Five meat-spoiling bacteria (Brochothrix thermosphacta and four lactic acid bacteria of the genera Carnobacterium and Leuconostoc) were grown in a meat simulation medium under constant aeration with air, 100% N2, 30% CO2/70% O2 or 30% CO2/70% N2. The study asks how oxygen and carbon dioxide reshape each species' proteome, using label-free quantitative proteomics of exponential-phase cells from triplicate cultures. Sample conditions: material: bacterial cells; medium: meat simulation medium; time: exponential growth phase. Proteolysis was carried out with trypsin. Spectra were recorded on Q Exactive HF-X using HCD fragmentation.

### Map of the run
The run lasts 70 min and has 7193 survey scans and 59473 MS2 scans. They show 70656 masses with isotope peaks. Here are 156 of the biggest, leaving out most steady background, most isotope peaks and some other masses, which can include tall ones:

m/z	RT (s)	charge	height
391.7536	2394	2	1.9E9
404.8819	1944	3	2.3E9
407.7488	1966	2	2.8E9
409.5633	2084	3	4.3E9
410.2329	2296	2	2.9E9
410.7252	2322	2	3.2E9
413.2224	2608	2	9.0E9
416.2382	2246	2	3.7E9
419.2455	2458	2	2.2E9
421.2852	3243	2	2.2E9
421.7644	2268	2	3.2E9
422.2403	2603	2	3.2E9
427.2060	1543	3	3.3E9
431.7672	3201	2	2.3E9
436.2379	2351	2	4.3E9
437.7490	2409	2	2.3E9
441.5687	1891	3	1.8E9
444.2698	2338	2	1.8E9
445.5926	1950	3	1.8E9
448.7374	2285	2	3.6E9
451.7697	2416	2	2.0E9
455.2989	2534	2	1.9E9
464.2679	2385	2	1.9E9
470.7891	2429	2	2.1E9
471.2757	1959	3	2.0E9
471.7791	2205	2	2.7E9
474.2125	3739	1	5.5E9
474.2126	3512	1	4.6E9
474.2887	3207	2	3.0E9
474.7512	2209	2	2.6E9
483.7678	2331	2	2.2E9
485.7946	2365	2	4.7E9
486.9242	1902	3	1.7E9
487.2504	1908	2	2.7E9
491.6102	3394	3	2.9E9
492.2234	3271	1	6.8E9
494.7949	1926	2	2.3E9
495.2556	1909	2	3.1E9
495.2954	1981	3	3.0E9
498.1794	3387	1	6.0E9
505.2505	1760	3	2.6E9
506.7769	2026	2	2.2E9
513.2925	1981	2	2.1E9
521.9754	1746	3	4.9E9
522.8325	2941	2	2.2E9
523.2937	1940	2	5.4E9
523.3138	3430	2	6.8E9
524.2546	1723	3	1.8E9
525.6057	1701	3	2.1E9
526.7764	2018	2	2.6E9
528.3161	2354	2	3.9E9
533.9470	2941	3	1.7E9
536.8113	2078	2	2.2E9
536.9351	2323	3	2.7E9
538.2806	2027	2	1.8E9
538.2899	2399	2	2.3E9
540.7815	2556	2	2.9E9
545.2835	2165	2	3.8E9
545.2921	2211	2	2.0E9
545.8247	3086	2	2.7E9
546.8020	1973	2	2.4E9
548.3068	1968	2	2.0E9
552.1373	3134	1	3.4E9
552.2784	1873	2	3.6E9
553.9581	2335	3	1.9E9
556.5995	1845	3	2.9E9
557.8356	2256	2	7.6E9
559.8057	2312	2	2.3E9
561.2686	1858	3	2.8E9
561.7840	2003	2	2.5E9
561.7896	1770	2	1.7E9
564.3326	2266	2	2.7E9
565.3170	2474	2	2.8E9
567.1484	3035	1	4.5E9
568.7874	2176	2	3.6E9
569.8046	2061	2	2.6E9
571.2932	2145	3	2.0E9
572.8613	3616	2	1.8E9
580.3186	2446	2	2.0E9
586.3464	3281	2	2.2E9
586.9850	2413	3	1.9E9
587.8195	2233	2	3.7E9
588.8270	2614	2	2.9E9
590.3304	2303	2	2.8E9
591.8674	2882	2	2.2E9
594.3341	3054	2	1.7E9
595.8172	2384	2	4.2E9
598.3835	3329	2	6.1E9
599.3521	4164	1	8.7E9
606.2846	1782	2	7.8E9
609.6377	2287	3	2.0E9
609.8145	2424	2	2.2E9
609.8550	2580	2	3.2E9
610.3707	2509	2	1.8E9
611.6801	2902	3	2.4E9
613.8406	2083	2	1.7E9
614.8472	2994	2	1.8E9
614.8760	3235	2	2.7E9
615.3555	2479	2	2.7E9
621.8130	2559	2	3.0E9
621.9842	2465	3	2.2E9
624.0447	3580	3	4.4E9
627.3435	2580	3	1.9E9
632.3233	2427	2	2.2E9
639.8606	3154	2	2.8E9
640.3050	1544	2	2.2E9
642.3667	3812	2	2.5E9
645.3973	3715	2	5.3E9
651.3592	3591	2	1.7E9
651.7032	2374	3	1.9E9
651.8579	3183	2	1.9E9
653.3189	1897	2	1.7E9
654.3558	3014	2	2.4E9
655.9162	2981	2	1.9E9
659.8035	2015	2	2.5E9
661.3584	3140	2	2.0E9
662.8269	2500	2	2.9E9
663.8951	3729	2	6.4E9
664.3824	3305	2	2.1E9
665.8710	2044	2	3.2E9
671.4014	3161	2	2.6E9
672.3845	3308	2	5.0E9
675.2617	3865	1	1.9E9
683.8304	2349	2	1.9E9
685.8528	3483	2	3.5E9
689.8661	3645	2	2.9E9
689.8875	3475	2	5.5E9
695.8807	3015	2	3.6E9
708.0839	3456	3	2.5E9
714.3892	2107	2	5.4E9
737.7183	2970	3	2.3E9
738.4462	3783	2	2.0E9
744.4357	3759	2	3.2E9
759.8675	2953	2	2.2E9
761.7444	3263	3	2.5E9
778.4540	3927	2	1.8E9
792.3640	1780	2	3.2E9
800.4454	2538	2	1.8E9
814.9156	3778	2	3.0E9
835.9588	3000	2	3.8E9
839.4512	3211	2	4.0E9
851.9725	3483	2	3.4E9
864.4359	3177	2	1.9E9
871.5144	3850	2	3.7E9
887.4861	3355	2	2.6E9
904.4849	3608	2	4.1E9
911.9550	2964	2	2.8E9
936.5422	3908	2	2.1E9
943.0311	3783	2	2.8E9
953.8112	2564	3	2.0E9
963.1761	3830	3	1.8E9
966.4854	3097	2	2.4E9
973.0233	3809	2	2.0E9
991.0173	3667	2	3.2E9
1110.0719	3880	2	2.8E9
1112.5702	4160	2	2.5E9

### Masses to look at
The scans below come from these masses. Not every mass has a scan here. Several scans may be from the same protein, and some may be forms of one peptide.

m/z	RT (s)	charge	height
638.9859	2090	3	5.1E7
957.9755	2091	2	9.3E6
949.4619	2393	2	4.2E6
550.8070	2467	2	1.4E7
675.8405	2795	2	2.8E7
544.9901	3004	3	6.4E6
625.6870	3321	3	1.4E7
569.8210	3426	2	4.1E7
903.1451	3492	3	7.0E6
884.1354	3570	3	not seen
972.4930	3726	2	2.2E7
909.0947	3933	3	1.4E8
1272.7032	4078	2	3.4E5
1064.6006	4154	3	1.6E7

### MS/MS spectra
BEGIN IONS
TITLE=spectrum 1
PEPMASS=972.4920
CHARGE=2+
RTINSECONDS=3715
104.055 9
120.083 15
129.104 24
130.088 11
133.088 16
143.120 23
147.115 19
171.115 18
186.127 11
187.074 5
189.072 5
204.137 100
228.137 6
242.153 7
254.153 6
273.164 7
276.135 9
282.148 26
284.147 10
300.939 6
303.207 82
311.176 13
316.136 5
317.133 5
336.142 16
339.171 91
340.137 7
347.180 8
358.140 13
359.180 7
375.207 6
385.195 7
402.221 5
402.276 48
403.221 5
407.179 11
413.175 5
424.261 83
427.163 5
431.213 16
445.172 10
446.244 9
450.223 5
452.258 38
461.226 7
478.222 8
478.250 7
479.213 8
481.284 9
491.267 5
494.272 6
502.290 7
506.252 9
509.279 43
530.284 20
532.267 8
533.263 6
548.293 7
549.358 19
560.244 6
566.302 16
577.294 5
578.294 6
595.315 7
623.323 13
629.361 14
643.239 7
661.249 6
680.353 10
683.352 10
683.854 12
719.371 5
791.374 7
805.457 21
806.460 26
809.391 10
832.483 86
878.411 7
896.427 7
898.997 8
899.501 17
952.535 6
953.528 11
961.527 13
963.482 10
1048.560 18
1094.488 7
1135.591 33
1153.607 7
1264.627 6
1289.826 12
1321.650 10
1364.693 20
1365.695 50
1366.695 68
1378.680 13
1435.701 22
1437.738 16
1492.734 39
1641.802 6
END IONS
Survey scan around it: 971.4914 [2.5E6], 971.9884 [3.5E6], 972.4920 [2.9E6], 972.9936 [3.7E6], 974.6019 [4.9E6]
Peptide: (pyro)-QGLGIGGGGESSEPWFVVGK (confidence 99%)
Protein: tRNA-specific 2-thiouridylase MnmA (mnmA, A0A5F0N084)
Peaks accounted for:
immonium F 120.083
y1-H2O+ 129.104
y1-NH3+ 130.088
y1+ 147.115
y2-H2O+ 186.127
internal-GE 187.074
y2+ 204.137
internal-GLG 228.137
a3+ 254.153
b3+ 282.148
y3+ 303.207
a4+ 311.176
b4+ 339.171
y4+ 402.276
a5+ 424.261
internal-PWF 431.213
b5+ 452.258
a6+ 481.284
b6-H2O+ 491.267
b6+ 509.279
internal-PWFV 530.284
b7-H2O+ 548.293
b7+ 566.302
b8+ 623.323
b10-H2O+ 791.374
b10+ 809.391
y7+ 832.483
b11-H2O+ 878.411
b11+ 896.427
y8+ 961.527
prec-H2O++ 963.482
y9+ 1048.560
b13-H2O+ 1094.488
y10+ 1135.591
y11+ 1264.627
y12+ 1321.650
y13+ 1378.680
y14+ 1435.701
y15+ 1492.734
Likely interfering peptide: AVMGFAPDAEFPLTFAEK (2+, m/z 970.99): b2+ 171.115, b4+ 359.180, b5+ 506.252, y5+ 595.315, y7+ 805.457, y12+ 1364.693

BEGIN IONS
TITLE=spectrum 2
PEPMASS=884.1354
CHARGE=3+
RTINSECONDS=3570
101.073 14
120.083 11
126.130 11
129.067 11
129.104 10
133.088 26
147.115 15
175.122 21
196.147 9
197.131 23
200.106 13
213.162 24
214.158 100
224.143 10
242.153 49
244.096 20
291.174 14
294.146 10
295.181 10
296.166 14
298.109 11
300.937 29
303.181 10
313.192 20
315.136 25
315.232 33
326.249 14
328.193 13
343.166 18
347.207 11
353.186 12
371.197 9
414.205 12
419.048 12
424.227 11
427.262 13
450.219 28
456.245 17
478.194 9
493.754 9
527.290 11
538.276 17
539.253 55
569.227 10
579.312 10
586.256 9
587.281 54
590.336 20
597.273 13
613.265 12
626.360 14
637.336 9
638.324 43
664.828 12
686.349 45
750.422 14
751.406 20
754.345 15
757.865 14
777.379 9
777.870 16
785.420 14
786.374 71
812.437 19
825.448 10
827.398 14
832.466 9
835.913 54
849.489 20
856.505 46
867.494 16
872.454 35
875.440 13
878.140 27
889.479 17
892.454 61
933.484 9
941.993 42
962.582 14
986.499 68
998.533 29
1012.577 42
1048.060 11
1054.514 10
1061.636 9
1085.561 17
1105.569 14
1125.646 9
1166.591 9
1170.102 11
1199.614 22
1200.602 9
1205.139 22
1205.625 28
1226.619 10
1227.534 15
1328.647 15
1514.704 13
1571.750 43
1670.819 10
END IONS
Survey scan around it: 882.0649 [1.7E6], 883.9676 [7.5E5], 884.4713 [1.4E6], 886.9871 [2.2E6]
Peptide: QIAQDVLVLVGGEENVNSVVHCATR (confidence 99%)
Protein: PTS system sucrose-specific EIIBCA component (CKN69_04415, A0A7Z8G5D4)
Peaks accounted for:
a1+ 101.073
y1+ 175.122
internal-AQ 200.106
internal-VL 213.162
a2+ 214.158
b2-H2O+ 224.143
b2+ 242.153
internal-QD 244.096
y5++ 294.146
b3-H2O+ 295.181
b3-NH3+ 296.166
b3+ 313.192
internal-AQD 315.136
internal-LVL 326.249
internal-DVL 328.193
internal-QDV 343.166
y3+ 347.207
internal-AQDV 414.205
b4-NH3+ 424.227
internal-DVLV 427.262
y4+ 450.219
y9++ 493.754
b5-H2O+ 538.276
b5-NH3+ 539.253
y5+ 587.281
b6-H2O+ 637.336
b6-NH3+ 638.324
y12++ 664.828
y6+ 686.349
b7-H2O+ 750.422
b7-NH3+ 751.406
y14++ 757.865
y15-H2O++ 777.379
y15-NH3++ 777.870
y7+ 785.420
y15++ 786.374
y16-NH3++ 827.398
y16++ 835.913
b8-H2O+ 849.489
b8+ 867.494
y8+ 872.454
prec-H2O+++ 878.140
y17++ 892.454
y18-NH3++ 933.484
y18++ 941.993
b9-H2O+ 962.582
y9+ 986.499
y19++ 998.533
y20++ 1048.060
b10-H2O+ 1061.636
y10+ 1085.561
y21++ 1105.569
y11+ 1199.614
y23++ 1205.139
y12+ 1328.647
y14+ 1514.704
y15+ 1571.750
y16+ 1670.819

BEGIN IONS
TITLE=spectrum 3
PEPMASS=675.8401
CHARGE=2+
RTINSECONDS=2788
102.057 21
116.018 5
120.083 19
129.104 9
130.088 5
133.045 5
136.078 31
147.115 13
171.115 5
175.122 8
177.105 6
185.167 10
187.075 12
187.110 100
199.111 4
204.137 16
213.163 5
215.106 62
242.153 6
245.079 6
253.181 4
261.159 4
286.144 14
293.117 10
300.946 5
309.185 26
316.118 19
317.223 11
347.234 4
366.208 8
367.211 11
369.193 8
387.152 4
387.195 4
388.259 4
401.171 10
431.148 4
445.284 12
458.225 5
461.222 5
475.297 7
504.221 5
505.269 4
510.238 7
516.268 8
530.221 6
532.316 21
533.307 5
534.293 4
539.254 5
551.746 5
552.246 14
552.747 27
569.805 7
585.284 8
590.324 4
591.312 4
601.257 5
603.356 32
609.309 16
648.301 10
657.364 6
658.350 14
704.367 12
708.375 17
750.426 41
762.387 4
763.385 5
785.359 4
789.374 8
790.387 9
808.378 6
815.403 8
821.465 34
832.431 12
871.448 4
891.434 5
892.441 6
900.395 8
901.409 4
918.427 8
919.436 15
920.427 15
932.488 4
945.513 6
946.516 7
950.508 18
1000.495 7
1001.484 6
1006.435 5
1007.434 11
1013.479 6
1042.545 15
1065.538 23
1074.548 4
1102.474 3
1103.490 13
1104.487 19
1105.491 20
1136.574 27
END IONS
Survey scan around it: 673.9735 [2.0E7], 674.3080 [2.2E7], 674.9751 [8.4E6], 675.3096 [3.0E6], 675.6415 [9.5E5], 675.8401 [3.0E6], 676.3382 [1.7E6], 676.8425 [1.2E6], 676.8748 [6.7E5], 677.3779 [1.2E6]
Peptide: DVADEAFASGALGK (confidence 99%)
Protein: PTS system sucrose-specific EIIBCA component (CKN69_04415, A0A7Z8G5D4)
Peaks accounted for:
immonium E 102.057
immonium F 120.083
y1-H2O+ 129.104
y1-NH3+ 130.088
y1+ 147.115
internal-VA 171.115
internal-AD 187.075
a2+ 187.110
y2+ 204.137
b2+ 215.106
internal-GAL 242.153
internal-DE 245.079
b3+ 286.144
internal-ADE 316.118
y3+ 317.223
y4+ 388.259
b4+ 401.171
y5+ 445.284
b5+ 530.221
y6+ 532.316
b6+ 601.257
y7+ 603.356
y8+ 750.426
y9+ 821.465
y10+ 950.508
y11+ 1065.538
y12+ 1136.574

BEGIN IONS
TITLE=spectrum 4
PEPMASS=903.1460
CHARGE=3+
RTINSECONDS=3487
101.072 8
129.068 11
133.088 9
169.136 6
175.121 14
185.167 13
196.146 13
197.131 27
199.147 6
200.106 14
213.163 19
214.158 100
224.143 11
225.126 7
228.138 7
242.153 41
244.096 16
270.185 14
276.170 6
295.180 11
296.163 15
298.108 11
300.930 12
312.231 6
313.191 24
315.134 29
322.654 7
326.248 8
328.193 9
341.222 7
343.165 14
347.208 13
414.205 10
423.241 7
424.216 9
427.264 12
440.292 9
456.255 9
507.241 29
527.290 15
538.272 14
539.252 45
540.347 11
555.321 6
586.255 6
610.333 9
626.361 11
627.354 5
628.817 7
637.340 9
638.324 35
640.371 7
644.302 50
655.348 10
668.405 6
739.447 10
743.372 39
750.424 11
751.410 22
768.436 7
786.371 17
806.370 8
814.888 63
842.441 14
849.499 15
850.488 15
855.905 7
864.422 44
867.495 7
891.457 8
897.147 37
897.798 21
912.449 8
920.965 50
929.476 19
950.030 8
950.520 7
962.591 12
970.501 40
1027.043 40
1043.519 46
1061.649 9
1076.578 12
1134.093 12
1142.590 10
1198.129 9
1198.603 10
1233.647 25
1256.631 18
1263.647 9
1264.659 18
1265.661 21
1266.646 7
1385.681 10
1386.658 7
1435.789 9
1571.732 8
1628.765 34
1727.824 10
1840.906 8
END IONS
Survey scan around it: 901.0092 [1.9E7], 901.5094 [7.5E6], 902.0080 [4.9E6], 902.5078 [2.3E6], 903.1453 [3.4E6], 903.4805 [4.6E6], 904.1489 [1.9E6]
Compared with scan 2, the neutral mass is about 57.03 Da heavier. The peaks in common include scan 2's b2+, b3+, y1+ and y3+. Shifted by that mass, divided by the ion's charge: that scan's y4+ to 507.241, y5+ to 644.302, y5++ to 322.654, y6+ to 743.372, y7+ to 842.441.
Peptide: QIAQDVLVLVGGEENVNSVVHC(cam)ATR (confidence 99%)
Protein: PTS system sucrose-specific EIIBCA component (CKN69_04415, A0A7Z8G5D4)
Peaks accounted for:
a1+ 101.072
y1+ 175.121
internal-VL-CO 185.167
internal-VV 199.147
internal-AQ 200.106
internal-VL 213.163
a2+ 214.158
b2-H2O+ 224.143
b2-NH3+ 225.126
b2+ 242.153
internal-QD 244.096
internal-LVG 270.185
y2+ 276.170
b3-H2O+ 295.180
b3-NH3+ 296.163
internal-VLV 312.231
b3+ 313.191
internal-AQD 315.134
y5++ 322.654
internal-LVL 326.248
internal-DVL 328.193
internal-QDV 343.165
y3+ 347.208
internal-AQDV 414.205
b4-H2O+ 423.241
internal-DVLV 427.264
internal-QDVL 456.255
y4+ 507.241
b5-H2O+ 538.272
b5-NH3+ 539.252
a6+ 627.354
y11++ 628.817
b6-H2O+ 637.340
b6-NH3+ 638.324
y5+ 644.302
b6+ 655.348
y6+ 743.372
b7-H2O+ 750.424
b7-NH3+ 751.410
b7+ 768.436
y14++ 786.371
y15-NH3++ 806.370
y15++ 814.888
y7+ 842.441
b8-H2O+ 849.499
y16-NH3++ 855.905
y16++ 864.422
prec-H2O+++ 897.147
y8-NH3+ 912.449
y17++ 920.965
y8+ 929.476
y18++ 970.501
y19++ 1027.043
y9+ 1043.519
b10-H2O+ 1061.649
y20++ 1076.578
y21++ 1134.093
y10+ 1142.590
y22++ 1198.129
y23++ 1233.647
y11+ 1256.631
y12+ 1385.681
y14+ 1571.732
y15+ 1628.765
y16+ 1727.824
y17+ 1840.906

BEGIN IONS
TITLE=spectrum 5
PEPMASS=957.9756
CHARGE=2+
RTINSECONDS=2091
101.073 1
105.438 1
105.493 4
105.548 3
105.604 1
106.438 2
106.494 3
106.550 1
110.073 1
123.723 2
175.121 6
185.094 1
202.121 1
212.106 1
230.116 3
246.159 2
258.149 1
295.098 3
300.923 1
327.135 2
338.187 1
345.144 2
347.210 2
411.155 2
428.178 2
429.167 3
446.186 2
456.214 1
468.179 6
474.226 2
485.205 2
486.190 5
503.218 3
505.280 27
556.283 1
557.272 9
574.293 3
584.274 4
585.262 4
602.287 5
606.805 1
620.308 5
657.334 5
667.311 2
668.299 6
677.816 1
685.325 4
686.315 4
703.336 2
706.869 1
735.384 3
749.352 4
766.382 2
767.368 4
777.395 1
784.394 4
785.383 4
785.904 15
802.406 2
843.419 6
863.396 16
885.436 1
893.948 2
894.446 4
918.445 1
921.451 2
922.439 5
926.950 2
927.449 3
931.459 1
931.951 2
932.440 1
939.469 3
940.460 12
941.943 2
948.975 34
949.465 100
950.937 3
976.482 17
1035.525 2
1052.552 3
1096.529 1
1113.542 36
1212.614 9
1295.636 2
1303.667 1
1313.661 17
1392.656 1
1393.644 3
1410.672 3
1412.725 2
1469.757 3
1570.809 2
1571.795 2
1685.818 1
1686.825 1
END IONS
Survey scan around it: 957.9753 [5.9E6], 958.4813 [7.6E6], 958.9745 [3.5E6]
Peptide: QTDTGVTVHLNEDGTTAR (confidence 99%)
Protein: tRNA-specific 2-thiouridylase MnmA (mnmA, A0A5F0N084)
Peaks accounted for:
a1+ 101.073
immonium H 110.073
y1+ 175.121
a2+ 202.121
b2-H2O+ 212.106
b2+ 230.116
y2+ 246.159
internal-TGV 258.149
b3-H2O+ 327.135
internal-TVH 338.187
b3+ 345.144
y3+ 347.210
b4-H2O+ 428.178
b4-NH3+ 429.167
b5-H2O+ 485.205
b5-NH3+ 486.190
b5+ 503.218
y5+ 505.280
y10++ 557.272
a6+ 574.293
b6-H2O+ 584.274
b6-NH3+ 585.262
b6+ 602.287
y11++ 606.805
y6+ 620.308
y12++ 657.334
b7-H2O+ 685.325
b7-NH3+ 686.315
b7+ 703.336
y13++ 706.869
y14++ 735.384
y7+ 749.352
y15-NH3++ 777.395
b8-H2O+ 784.394
b8-NH3+ 785.383
y15++ 785.904
b8+ 802.406
y16++ 843.419
y8+ 863.396
y17-NH3++ 885.436
y17++ 893.948
y17++ isotope 894.446
b9-H2O+ 921.451
b9-NH3+ 922.439
b9+ 939.469
prec-H2O++ 948.975
prec-NH3++ 949.465
y9+ 976.482
b10-NH3+ 1035.525
b10+ 1052.552
y10-NH3+ 1096.529
y10+ 1113.542
y11+ 1212.614
b12+ 1295.636
y12+ 1313.661
b13-H2O+ 1392.656
b13-NH3+ 1393.644
b13+ 1410.672
y13+ 1412.725
y14+ 1469.757
y15+ 1570.809
y16+ 1685.818
y16+ isotope 1686.825

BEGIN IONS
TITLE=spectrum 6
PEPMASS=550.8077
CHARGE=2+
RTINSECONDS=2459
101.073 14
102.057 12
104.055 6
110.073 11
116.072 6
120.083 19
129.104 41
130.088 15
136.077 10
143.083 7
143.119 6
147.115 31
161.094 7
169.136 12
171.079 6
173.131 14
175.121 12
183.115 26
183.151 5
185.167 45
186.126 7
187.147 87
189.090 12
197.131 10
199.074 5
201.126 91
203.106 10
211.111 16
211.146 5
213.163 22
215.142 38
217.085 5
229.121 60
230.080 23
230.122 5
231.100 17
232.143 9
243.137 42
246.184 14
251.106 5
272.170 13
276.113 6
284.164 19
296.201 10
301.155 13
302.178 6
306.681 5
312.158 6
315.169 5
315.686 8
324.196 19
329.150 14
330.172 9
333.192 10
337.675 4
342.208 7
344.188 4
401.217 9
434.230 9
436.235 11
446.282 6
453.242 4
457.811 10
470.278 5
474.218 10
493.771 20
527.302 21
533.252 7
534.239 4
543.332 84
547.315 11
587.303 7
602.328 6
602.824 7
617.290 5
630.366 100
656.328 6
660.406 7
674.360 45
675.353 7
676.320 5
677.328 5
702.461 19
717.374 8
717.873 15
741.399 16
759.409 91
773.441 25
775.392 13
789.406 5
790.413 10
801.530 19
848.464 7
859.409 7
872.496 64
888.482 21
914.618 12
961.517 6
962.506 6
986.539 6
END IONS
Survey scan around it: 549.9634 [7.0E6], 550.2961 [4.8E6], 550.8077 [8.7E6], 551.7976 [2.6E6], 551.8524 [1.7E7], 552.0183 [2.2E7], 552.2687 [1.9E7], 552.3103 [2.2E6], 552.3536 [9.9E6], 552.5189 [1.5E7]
Peptide: EVIESPLTGR (confidence 99%)
Protein: PTS system sucrose-specific EIIBCA component (CKN69_04415, A0A7Z8G5D4)
Peaks accounted for:
a1+ 102.057
y1+ 175.121
a2+ 201.126
b2-H2O+ 211.111
b2+ 229.121
y2+ 232.143
y5++ 272.170
y6-H2O++ 306.681
internal-IES-H2O 312.158
y6++ 315.686
b3-H2O+ 324.196
internal-IES 330.172
y3+ 333.192
b3+ 342.208
y4+ 446.282
b4-H2O+ 453.242
y5+ 543.332
y6+ 630.366
y7-H2O+ 741.399
y7+ 759.409
y8+ 872.496

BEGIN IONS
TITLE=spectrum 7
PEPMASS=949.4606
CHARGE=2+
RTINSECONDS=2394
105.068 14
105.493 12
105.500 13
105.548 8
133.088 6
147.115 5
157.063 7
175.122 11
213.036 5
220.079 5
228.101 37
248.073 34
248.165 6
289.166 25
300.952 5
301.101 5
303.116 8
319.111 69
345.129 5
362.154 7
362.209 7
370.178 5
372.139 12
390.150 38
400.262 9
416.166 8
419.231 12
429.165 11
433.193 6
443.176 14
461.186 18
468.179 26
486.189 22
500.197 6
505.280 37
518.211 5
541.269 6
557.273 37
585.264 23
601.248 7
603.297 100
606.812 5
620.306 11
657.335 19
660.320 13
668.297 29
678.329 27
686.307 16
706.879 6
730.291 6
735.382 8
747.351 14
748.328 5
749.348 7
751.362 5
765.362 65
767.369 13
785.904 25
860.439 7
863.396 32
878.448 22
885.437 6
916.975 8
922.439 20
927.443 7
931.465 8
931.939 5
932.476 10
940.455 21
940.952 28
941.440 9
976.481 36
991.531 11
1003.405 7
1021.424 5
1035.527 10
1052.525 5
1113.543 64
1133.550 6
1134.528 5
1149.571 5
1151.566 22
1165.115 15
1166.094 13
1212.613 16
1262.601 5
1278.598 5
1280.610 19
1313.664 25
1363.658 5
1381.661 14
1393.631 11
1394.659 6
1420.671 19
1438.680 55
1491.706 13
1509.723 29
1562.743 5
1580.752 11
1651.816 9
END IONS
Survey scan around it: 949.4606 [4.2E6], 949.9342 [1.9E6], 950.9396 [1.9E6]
Relative to scan 5, this peptide measures about 17.03 Da lighter. Recurring here: scan 5's y10+, y10++, y11+, y11++, y12+, y12++, y14++ and y15++. Moved by the same mass: scan 5's b5+ to 486.189, b6+ to 585.264, b7+ to 686.307, b9+ to 922.439, b10+ to 1035.527.
Peptide: (pyro)-QTDTGVTVHLNEDGTTAR (confidence 99%)
Protein: tRNA-specific 2-thiouridylase MnmA (mnmA, A0A5F0N084)
Peaks accounted for:
y1+ 175.122
b4+ 429.165
b5-H2O+ 468.179
b5+ 486.189
y5+ 505.280
y10++ 557.273
b6+ 585.264
y11++ 606.812
y6+ 620.306
y12++ 657.335
b7-H2O+ 668.297
b7+ 686.307
y14++ 735.382
y7+ 749.348
b8-H2O+ 767.369
y15++ 785.904
y8+ 863.396
y17-NH3++ 885.437
b9+ 922.439
prec-H2O++ 940.455
prec-NH3++ 940.952
y9+ 976.481
b10+ 1035.527
y10+ 1113.543
b11+ 1149.571
y11+ 1212.613
y12+ 1313.664
b13+ 1393.631

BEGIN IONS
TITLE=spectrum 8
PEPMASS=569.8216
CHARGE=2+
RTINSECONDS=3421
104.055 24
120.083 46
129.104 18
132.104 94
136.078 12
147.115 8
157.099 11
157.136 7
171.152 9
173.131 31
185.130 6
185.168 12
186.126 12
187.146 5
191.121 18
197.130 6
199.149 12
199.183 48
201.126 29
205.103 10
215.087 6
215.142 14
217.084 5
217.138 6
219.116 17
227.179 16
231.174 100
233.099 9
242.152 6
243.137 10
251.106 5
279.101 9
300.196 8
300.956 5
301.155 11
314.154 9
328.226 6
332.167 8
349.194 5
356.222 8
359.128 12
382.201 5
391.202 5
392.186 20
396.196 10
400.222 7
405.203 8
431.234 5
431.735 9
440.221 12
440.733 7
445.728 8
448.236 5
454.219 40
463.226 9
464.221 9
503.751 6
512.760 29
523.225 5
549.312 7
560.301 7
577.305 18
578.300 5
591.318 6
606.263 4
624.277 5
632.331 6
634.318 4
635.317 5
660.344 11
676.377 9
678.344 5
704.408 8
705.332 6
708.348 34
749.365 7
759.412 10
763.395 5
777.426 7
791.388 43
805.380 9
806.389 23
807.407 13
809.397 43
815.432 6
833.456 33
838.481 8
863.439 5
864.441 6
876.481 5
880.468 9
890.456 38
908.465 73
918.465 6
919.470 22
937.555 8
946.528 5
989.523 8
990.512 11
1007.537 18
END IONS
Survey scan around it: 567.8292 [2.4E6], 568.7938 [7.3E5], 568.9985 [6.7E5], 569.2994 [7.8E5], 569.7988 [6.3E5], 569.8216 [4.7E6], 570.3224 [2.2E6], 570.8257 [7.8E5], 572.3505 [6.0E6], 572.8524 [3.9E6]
Peptide: GKDYLMTVVI (confidence 99%)
Protein: PTS system sucrose-specific EIIBCA component (CKN69_04415, A0A7Z8G5D4)
Peaks accounted for:
immonium M 104.055
y1+ 132.104
immonium Y 136.078
internal-VV-CO 171.152
internal-TV-CO 173.131
b2+ 186.126
internal-VV 199.149
internal-TV 201.126
internal-MT-CO 205.103
internal-MT-H2O 215.087
y2+ 231.174
internal-MT 233.099
internal-DY-CO 251.106
internal-DY 279.101
internal-TVV 300.196
b3+ 301.155
internal-MTV 332.167
internal-DYL 392.186
b7-H2O++ 396.196
b7++ 405.203
b8-H2O++ 445.728
b4+ 464.221
a5+ 549.312
b5+ 577.305
b6+ 708.348
b7-H2O+ 791.388
b7+ 809.397
y7+ 838.481
a8+ 880.468
b8-H2O+ 890.456
b8+ 908.465
b9-H2O+ 989.523
b9-NH3+ 990.512
b9+ 1007.537

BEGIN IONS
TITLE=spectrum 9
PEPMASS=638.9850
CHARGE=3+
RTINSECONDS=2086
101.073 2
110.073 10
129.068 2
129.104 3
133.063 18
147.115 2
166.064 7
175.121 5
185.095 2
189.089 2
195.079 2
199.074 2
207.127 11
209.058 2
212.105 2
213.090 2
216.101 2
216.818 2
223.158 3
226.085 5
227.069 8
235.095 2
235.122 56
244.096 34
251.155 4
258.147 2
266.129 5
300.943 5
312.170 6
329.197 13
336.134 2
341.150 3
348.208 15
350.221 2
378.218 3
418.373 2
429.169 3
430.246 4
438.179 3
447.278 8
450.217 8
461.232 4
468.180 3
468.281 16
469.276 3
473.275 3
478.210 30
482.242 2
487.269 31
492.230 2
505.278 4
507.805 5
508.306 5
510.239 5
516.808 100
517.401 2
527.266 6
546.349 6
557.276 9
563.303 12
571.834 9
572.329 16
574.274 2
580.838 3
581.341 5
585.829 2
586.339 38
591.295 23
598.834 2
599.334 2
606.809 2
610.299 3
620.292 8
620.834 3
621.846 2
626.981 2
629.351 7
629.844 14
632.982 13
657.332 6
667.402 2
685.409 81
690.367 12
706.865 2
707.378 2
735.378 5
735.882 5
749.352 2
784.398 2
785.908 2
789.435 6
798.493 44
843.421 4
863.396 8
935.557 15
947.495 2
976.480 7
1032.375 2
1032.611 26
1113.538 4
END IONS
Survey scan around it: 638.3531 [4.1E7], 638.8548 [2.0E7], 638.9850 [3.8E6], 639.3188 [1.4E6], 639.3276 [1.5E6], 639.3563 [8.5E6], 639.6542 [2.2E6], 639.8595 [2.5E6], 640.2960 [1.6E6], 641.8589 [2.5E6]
The same neutral mass as scan 5, in a different charge state and at about the same time. Shared peaks include that scan's y10+, y10++, y11++, y12++, y13++, y14++, y15++ and y16++.
Peptide: QTDTGVTVHLNEDGTTAR (confidence 99%)
Protein: tRNA-specific 2-thiouridylase MnmA (mnmA, A0A5F0N084)
Peaks accounted for:
a1+ 101.073
immonium H 110.073
y1+ 175.121
b2-H2O+ 212.105
b2-NH3+ 213.090
y3-H2O+ 329.197
b4-NH3+ 429.169
y4-H2O+ 430.246
b9-H2O++ 461.232
y5-H2O+ 487.269
y5+ 505.278
y10++ 557.276
y11++ 606.809
prec-H2O+++ 632.982
y12++ 657.332
y13++ 706.865
y14++ 735.378
y14++ isotope 735.882
y7+ 749.352
b8-H2O+ 784.398
y15++ 785.908
y16++ 843.421
y8+ 863.396
y9+ 976.480
y10+ 1113.538
Likely interfering peptide: DQPHIVVGTPGR (2+, m/z 638.35): b2+ 244.096, b3+ 341.150, b4+ 478.210, y6+ 586.339, b5+ 591.295, y7+ 685.409, b6+ 690.367, b7+ 789.435, y8+ 798.493, y9+ 935.557, y10+ 1032.611

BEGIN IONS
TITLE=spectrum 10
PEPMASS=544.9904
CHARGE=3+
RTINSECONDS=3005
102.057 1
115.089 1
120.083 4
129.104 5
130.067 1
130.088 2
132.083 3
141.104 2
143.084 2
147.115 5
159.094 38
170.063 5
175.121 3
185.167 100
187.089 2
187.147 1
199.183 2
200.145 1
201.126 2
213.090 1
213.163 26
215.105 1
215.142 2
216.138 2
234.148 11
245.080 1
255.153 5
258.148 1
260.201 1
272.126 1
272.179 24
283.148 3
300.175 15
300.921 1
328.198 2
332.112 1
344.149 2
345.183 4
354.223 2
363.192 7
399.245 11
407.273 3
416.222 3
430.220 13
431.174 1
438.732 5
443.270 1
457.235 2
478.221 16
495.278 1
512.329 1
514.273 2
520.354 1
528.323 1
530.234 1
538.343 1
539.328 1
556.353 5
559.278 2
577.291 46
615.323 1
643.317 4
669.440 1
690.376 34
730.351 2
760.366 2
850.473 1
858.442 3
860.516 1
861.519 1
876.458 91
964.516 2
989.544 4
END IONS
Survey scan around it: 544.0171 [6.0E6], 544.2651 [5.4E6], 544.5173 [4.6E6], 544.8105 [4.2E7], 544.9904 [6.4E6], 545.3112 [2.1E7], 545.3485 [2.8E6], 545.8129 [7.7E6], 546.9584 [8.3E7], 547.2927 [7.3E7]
Peptide: KNSILINDNTIFIK (confidence 90%)
Protein: Glucosyl transferase GtrII family protein (CKN69_01880, A0A7Z8D2W5)
Peaks accounted for:
immonium F 120.083
y1-H2O+ 129.104
y1-NH3+ 130.088
y1+ 147.115
y2+ 260.201
y3+ 407.273
b4+ 443.270
y4+ 520.354
b5-H2O+ 538.343
b5-NH3+ 539.328
b5+ 556.353
b6+ 669.440
y7+ 850.473
y8+ 964.516
Likely interfering peptide: VIWIVDESK (2+, m/z 544.81): b2+ 213.163, y2+ 234.148, y3+ 363.192, b3+ 399.245, y4+ 478.221, b4+ 512.329, y5+ 577.291, y6+ 690.376, y7+ 876.458, y8+ 989.544

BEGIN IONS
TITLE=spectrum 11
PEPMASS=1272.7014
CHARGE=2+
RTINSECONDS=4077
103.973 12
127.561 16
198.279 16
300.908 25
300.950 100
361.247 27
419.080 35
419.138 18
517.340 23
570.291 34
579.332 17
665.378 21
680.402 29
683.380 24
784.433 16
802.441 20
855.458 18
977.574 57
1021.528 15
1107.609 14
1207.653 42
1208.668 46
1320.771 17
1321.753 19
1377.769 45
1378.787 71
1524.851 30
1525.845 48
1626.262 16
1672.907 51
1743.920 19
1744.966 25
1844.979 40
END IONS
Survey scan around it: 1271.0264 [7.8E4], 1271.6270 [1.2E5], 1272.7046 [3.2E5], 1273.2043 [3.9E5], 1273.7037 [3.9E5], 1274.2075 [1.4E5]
Peptide: ALAGSSTLTAFFGITEPTVYGVTLK (confidence 90%)
Protein: PTS system sucrose-specific EIIBCA component (CKN69_04415, A0A7Z8G5D4)
Peaks accounted for:
y3+ 361.247
y5+ 517.340
b7-H2O+ 570.291
y6+ 680.402
b8-H2O+ 683.380
b9-H2O+ 784.433
b9+ 802.441
b10-H2O+ 855.458
y9+ 977.574
y21-H2O++ 1107.609
y11+ 1207.653
y12+ 1320.771
y13+ 1377.769
y14+ 1524.851
y14+ isotope 1525.845

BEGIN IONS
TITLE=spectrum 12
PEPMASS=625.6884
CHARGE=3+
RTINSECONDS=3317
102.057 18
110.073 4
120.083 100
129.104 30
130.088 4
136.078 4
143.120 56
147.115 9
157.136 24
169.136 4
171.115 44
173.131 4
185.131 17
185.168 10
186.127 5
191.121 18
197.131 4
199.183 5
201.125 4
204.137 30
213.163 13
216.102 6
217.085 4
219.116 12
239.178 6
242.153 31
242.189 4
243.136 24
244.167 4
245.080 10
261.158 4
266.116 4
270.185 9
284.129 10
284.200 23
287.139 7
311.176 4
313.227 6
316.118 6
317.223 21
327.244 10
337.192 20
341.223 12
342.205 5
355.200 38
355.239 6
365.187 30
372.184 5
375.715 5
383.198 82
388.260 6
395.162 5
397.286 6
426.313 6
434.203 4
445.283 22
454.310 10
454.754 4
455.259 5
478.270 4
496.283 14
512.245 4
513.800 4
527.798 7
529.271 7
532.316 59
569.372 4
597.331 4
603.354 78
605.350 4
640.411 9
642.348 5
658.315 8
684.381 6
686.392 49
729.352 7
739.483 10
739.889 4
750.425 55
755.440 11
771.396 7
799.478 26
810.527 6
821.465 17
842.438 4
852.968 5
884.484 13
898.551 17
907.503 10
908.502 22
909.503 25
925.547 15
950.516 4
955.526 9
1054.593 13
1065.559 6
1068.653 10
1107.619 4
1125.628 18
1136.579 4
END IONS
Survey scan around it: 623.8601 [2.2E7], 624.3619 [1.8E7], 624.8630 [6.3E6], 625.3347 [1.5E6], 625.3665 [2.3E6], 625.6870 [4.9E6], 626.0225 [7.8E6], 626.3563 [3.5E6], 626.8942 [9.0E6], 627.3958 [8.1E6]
Against scan 3, this peptide measures about 524.38 Da heavier. Shared peaks include scan 3's y4+, y5+, y6+, y7+, y8+, y9+, y10+ and y12+. Moved by the same mass: scan 3's b2+ to 739.483 (b7+ here), b3+ to 810.527 (b8+ here), b4+ to 925.547 (b9+ here), b5+ to 1054.593 (b10+ here), b6+ to 1125.628 (b11+ here).
Peptide: AVLLKDVADEAFASGALGK (confidence 99%)
Protein: PTS system sucrose-specific EIIBCA component (CKN69_04415, A0A7Z8G5D4)
Peaks accounted for:
immonium E 102.057
immonium F 120.083
y1-H2O+ 129.104
y1-NH3+ 130.088
a2+ 143.120
y1+ 147.115
internal-AL-CO 157.136
b2+ 171.115
internal-AL 185.131
internal-VL-CO 185.168
y2-H2O+ 186.127
internal-AF-CO 191.121
y2+ 204.137
internal-VL 213.163
internal-ASG 216.102
internal-DE-CO 217.085
internal-AF 219.116
internal-GAL 242.153
internal-LK 242.189
internal-DE 245.080
b3+ 284.200
internal-ASGA 287.139
internal-ADE 316.118
y3+ 317.223
y8++ 375.715
y4+ 388.260
b4+ 397.286
y5+ 445.283
b10++ 527.798
y6+ 532.316
y7+ 603.354
b6+ 640.411
b7+ 739.483
y15++ 739.889
y8+ 750.425
b8+ 810.527
y9+ 821.465
y17++ 852.968
b9+ 925.547
y10+ 950.516
b10+ 1054.593
b11-H2O+ 1107.619
b11+ 1125.628
y12+ 1136.579

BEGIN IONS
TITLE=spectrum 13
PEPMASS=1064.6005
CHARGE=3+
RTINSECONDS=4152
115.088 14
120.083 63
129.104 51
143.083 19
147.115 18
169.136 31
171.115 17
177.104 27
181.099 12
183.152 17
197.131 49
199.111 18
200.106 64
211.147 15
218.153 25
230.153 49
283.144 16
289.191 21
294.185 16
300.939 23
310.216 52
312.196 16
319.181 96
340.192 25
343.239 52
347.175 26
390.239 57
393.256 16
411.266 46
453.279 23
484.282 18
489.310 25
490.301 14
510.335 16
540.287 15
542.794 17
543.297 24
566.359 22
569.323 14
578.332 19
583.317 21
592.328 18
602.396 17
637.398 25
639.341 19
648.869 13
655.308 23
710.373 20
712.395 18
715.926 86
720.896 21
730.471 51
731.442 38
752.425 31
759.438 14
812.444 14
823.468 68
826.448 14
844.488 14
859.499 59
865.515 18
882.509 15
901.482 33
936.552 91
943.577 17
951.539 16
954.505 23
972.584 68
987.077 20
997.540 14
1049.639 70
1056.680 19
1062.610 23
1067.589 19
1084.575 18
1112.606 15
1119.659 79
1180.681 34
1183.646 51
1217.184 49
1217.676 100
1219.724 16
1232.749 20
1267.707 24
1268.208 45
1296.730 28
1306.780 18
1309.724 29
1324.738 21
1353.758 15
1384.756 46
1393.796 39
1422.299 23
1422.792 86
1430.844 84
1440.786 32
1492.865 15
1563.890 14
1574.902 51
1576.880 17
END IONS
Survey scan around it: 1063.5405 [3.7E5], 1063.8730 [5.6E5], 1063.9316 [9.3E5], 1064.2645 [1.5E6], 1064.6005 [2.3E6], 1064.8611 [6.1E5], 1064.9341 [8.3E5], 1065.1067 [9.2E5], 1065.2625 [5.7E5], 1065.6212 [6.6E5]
Peptide: AAGFPVITPIVVTN(deam)SADFLDVLTTEKTELK via the M+1 peak (confidence 50%); or AAGFPVITPIVVTNSADFLDVLTTEKTELK via the M+2 peak (confidence 40%)
The extra dalton could be deamidation or an isotope peak.
Protein: PTS system sucrose-specific EIIBCA component (CKN69_04415, A0A7Z8G5D4)
Fragments explained for the leading candidate:
a2+ 115.088
immonium F 120.083
y1-H2O+ 129.104
b2+ 143.083
y1+ 147.115
b3+ 200.106
a4+ 319.181
b4+ 347.175
y4+ 490.301
b6+ 543.297
y14++ 826.448
y17-NH3++ 954.505
y9+ 1062.610
y20++ 1112.606
y22++ 1217.676
y23++ 1268.208
y24++ 1324.738
y26++ 1422.792

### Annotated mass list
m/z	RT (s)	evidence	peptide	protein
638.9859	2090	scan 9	QTDTGVTVHLNEDGTTAR	mnmA
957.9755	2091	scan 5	QTDTGVTVHLNEDGTTAR	mnmA
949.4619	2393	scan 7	(pyro)-QTDTGVTVHLNEDGTTAR	mnmA
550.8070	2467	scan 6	EVIESPLTGR	PTS system sucrose-specific EIIBCA component (A0A7Z8G5D4)
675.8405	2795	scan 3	DVADEAFASGALGK	PTS system sucrose-specific EIIBCA component (A0A7Z8G5D4)
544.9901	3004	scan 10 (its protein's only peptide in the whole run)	KNSILINDNTIFIK	Glucosyl transferase GtrII family protein (A0A7Z8D2W5) (rests on one peptide)
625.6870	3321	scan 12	AVLLKDVADEAFASGALGK	PTS system sucrose-specific EIIBCA component (A0A7Z8G5D4)
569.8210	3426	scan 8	GKDYLMTVVI	PTS system sucrose-specific EIIBCA component (A0A7Z8G5D4)
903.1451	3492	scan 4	QIAQDVLVLVGGEENVNSVVHC(cam)ATR	PTS system sucrose-specific EIIBCA component (A0A7Z8G5D4)
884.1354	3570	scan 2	QIAQDVLVLVGGEENVNSVVHCATR	PTS system sucrose-specific EIIBCA component (A0A7Z8G5D4)
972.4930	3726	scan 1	(pyro)-QGLGIGGGGESSEPWFVVGK	mnmA
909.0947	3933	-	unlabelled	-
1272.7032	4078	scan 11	ALAGSSTLTAFFGITEPTVYGVTLK	PTS system sucrose-specific EIIBCA component (A0A7Z8G5D4)
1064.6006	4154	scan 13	AAGFPVITPIVVTN(deam)SADFLDVLTTEKTELK via the M+1 peak (uncertain)	PTS system sucrose-specific EIIBCA component (A0A7Z8G5D4)

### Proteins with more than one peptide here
- Scans 1, 5, 7 and 9: 2 peptides of tRNA-specific 2-thiouridylase MnmA (mnmA, A0A5F0N084). These scans cover residues 249-268 and 318-335 of its 378 residues.
- Scans 2, 3, 4, 6, 8, 11, 12 and 13: 7 peptides of PTS system sucrose-specific EIIBCA component (CKN69_04415, A0A7Z8G5D4). These scans cover residues 5-29, 351-375, 481-509 and 590-629 of its 629 residues.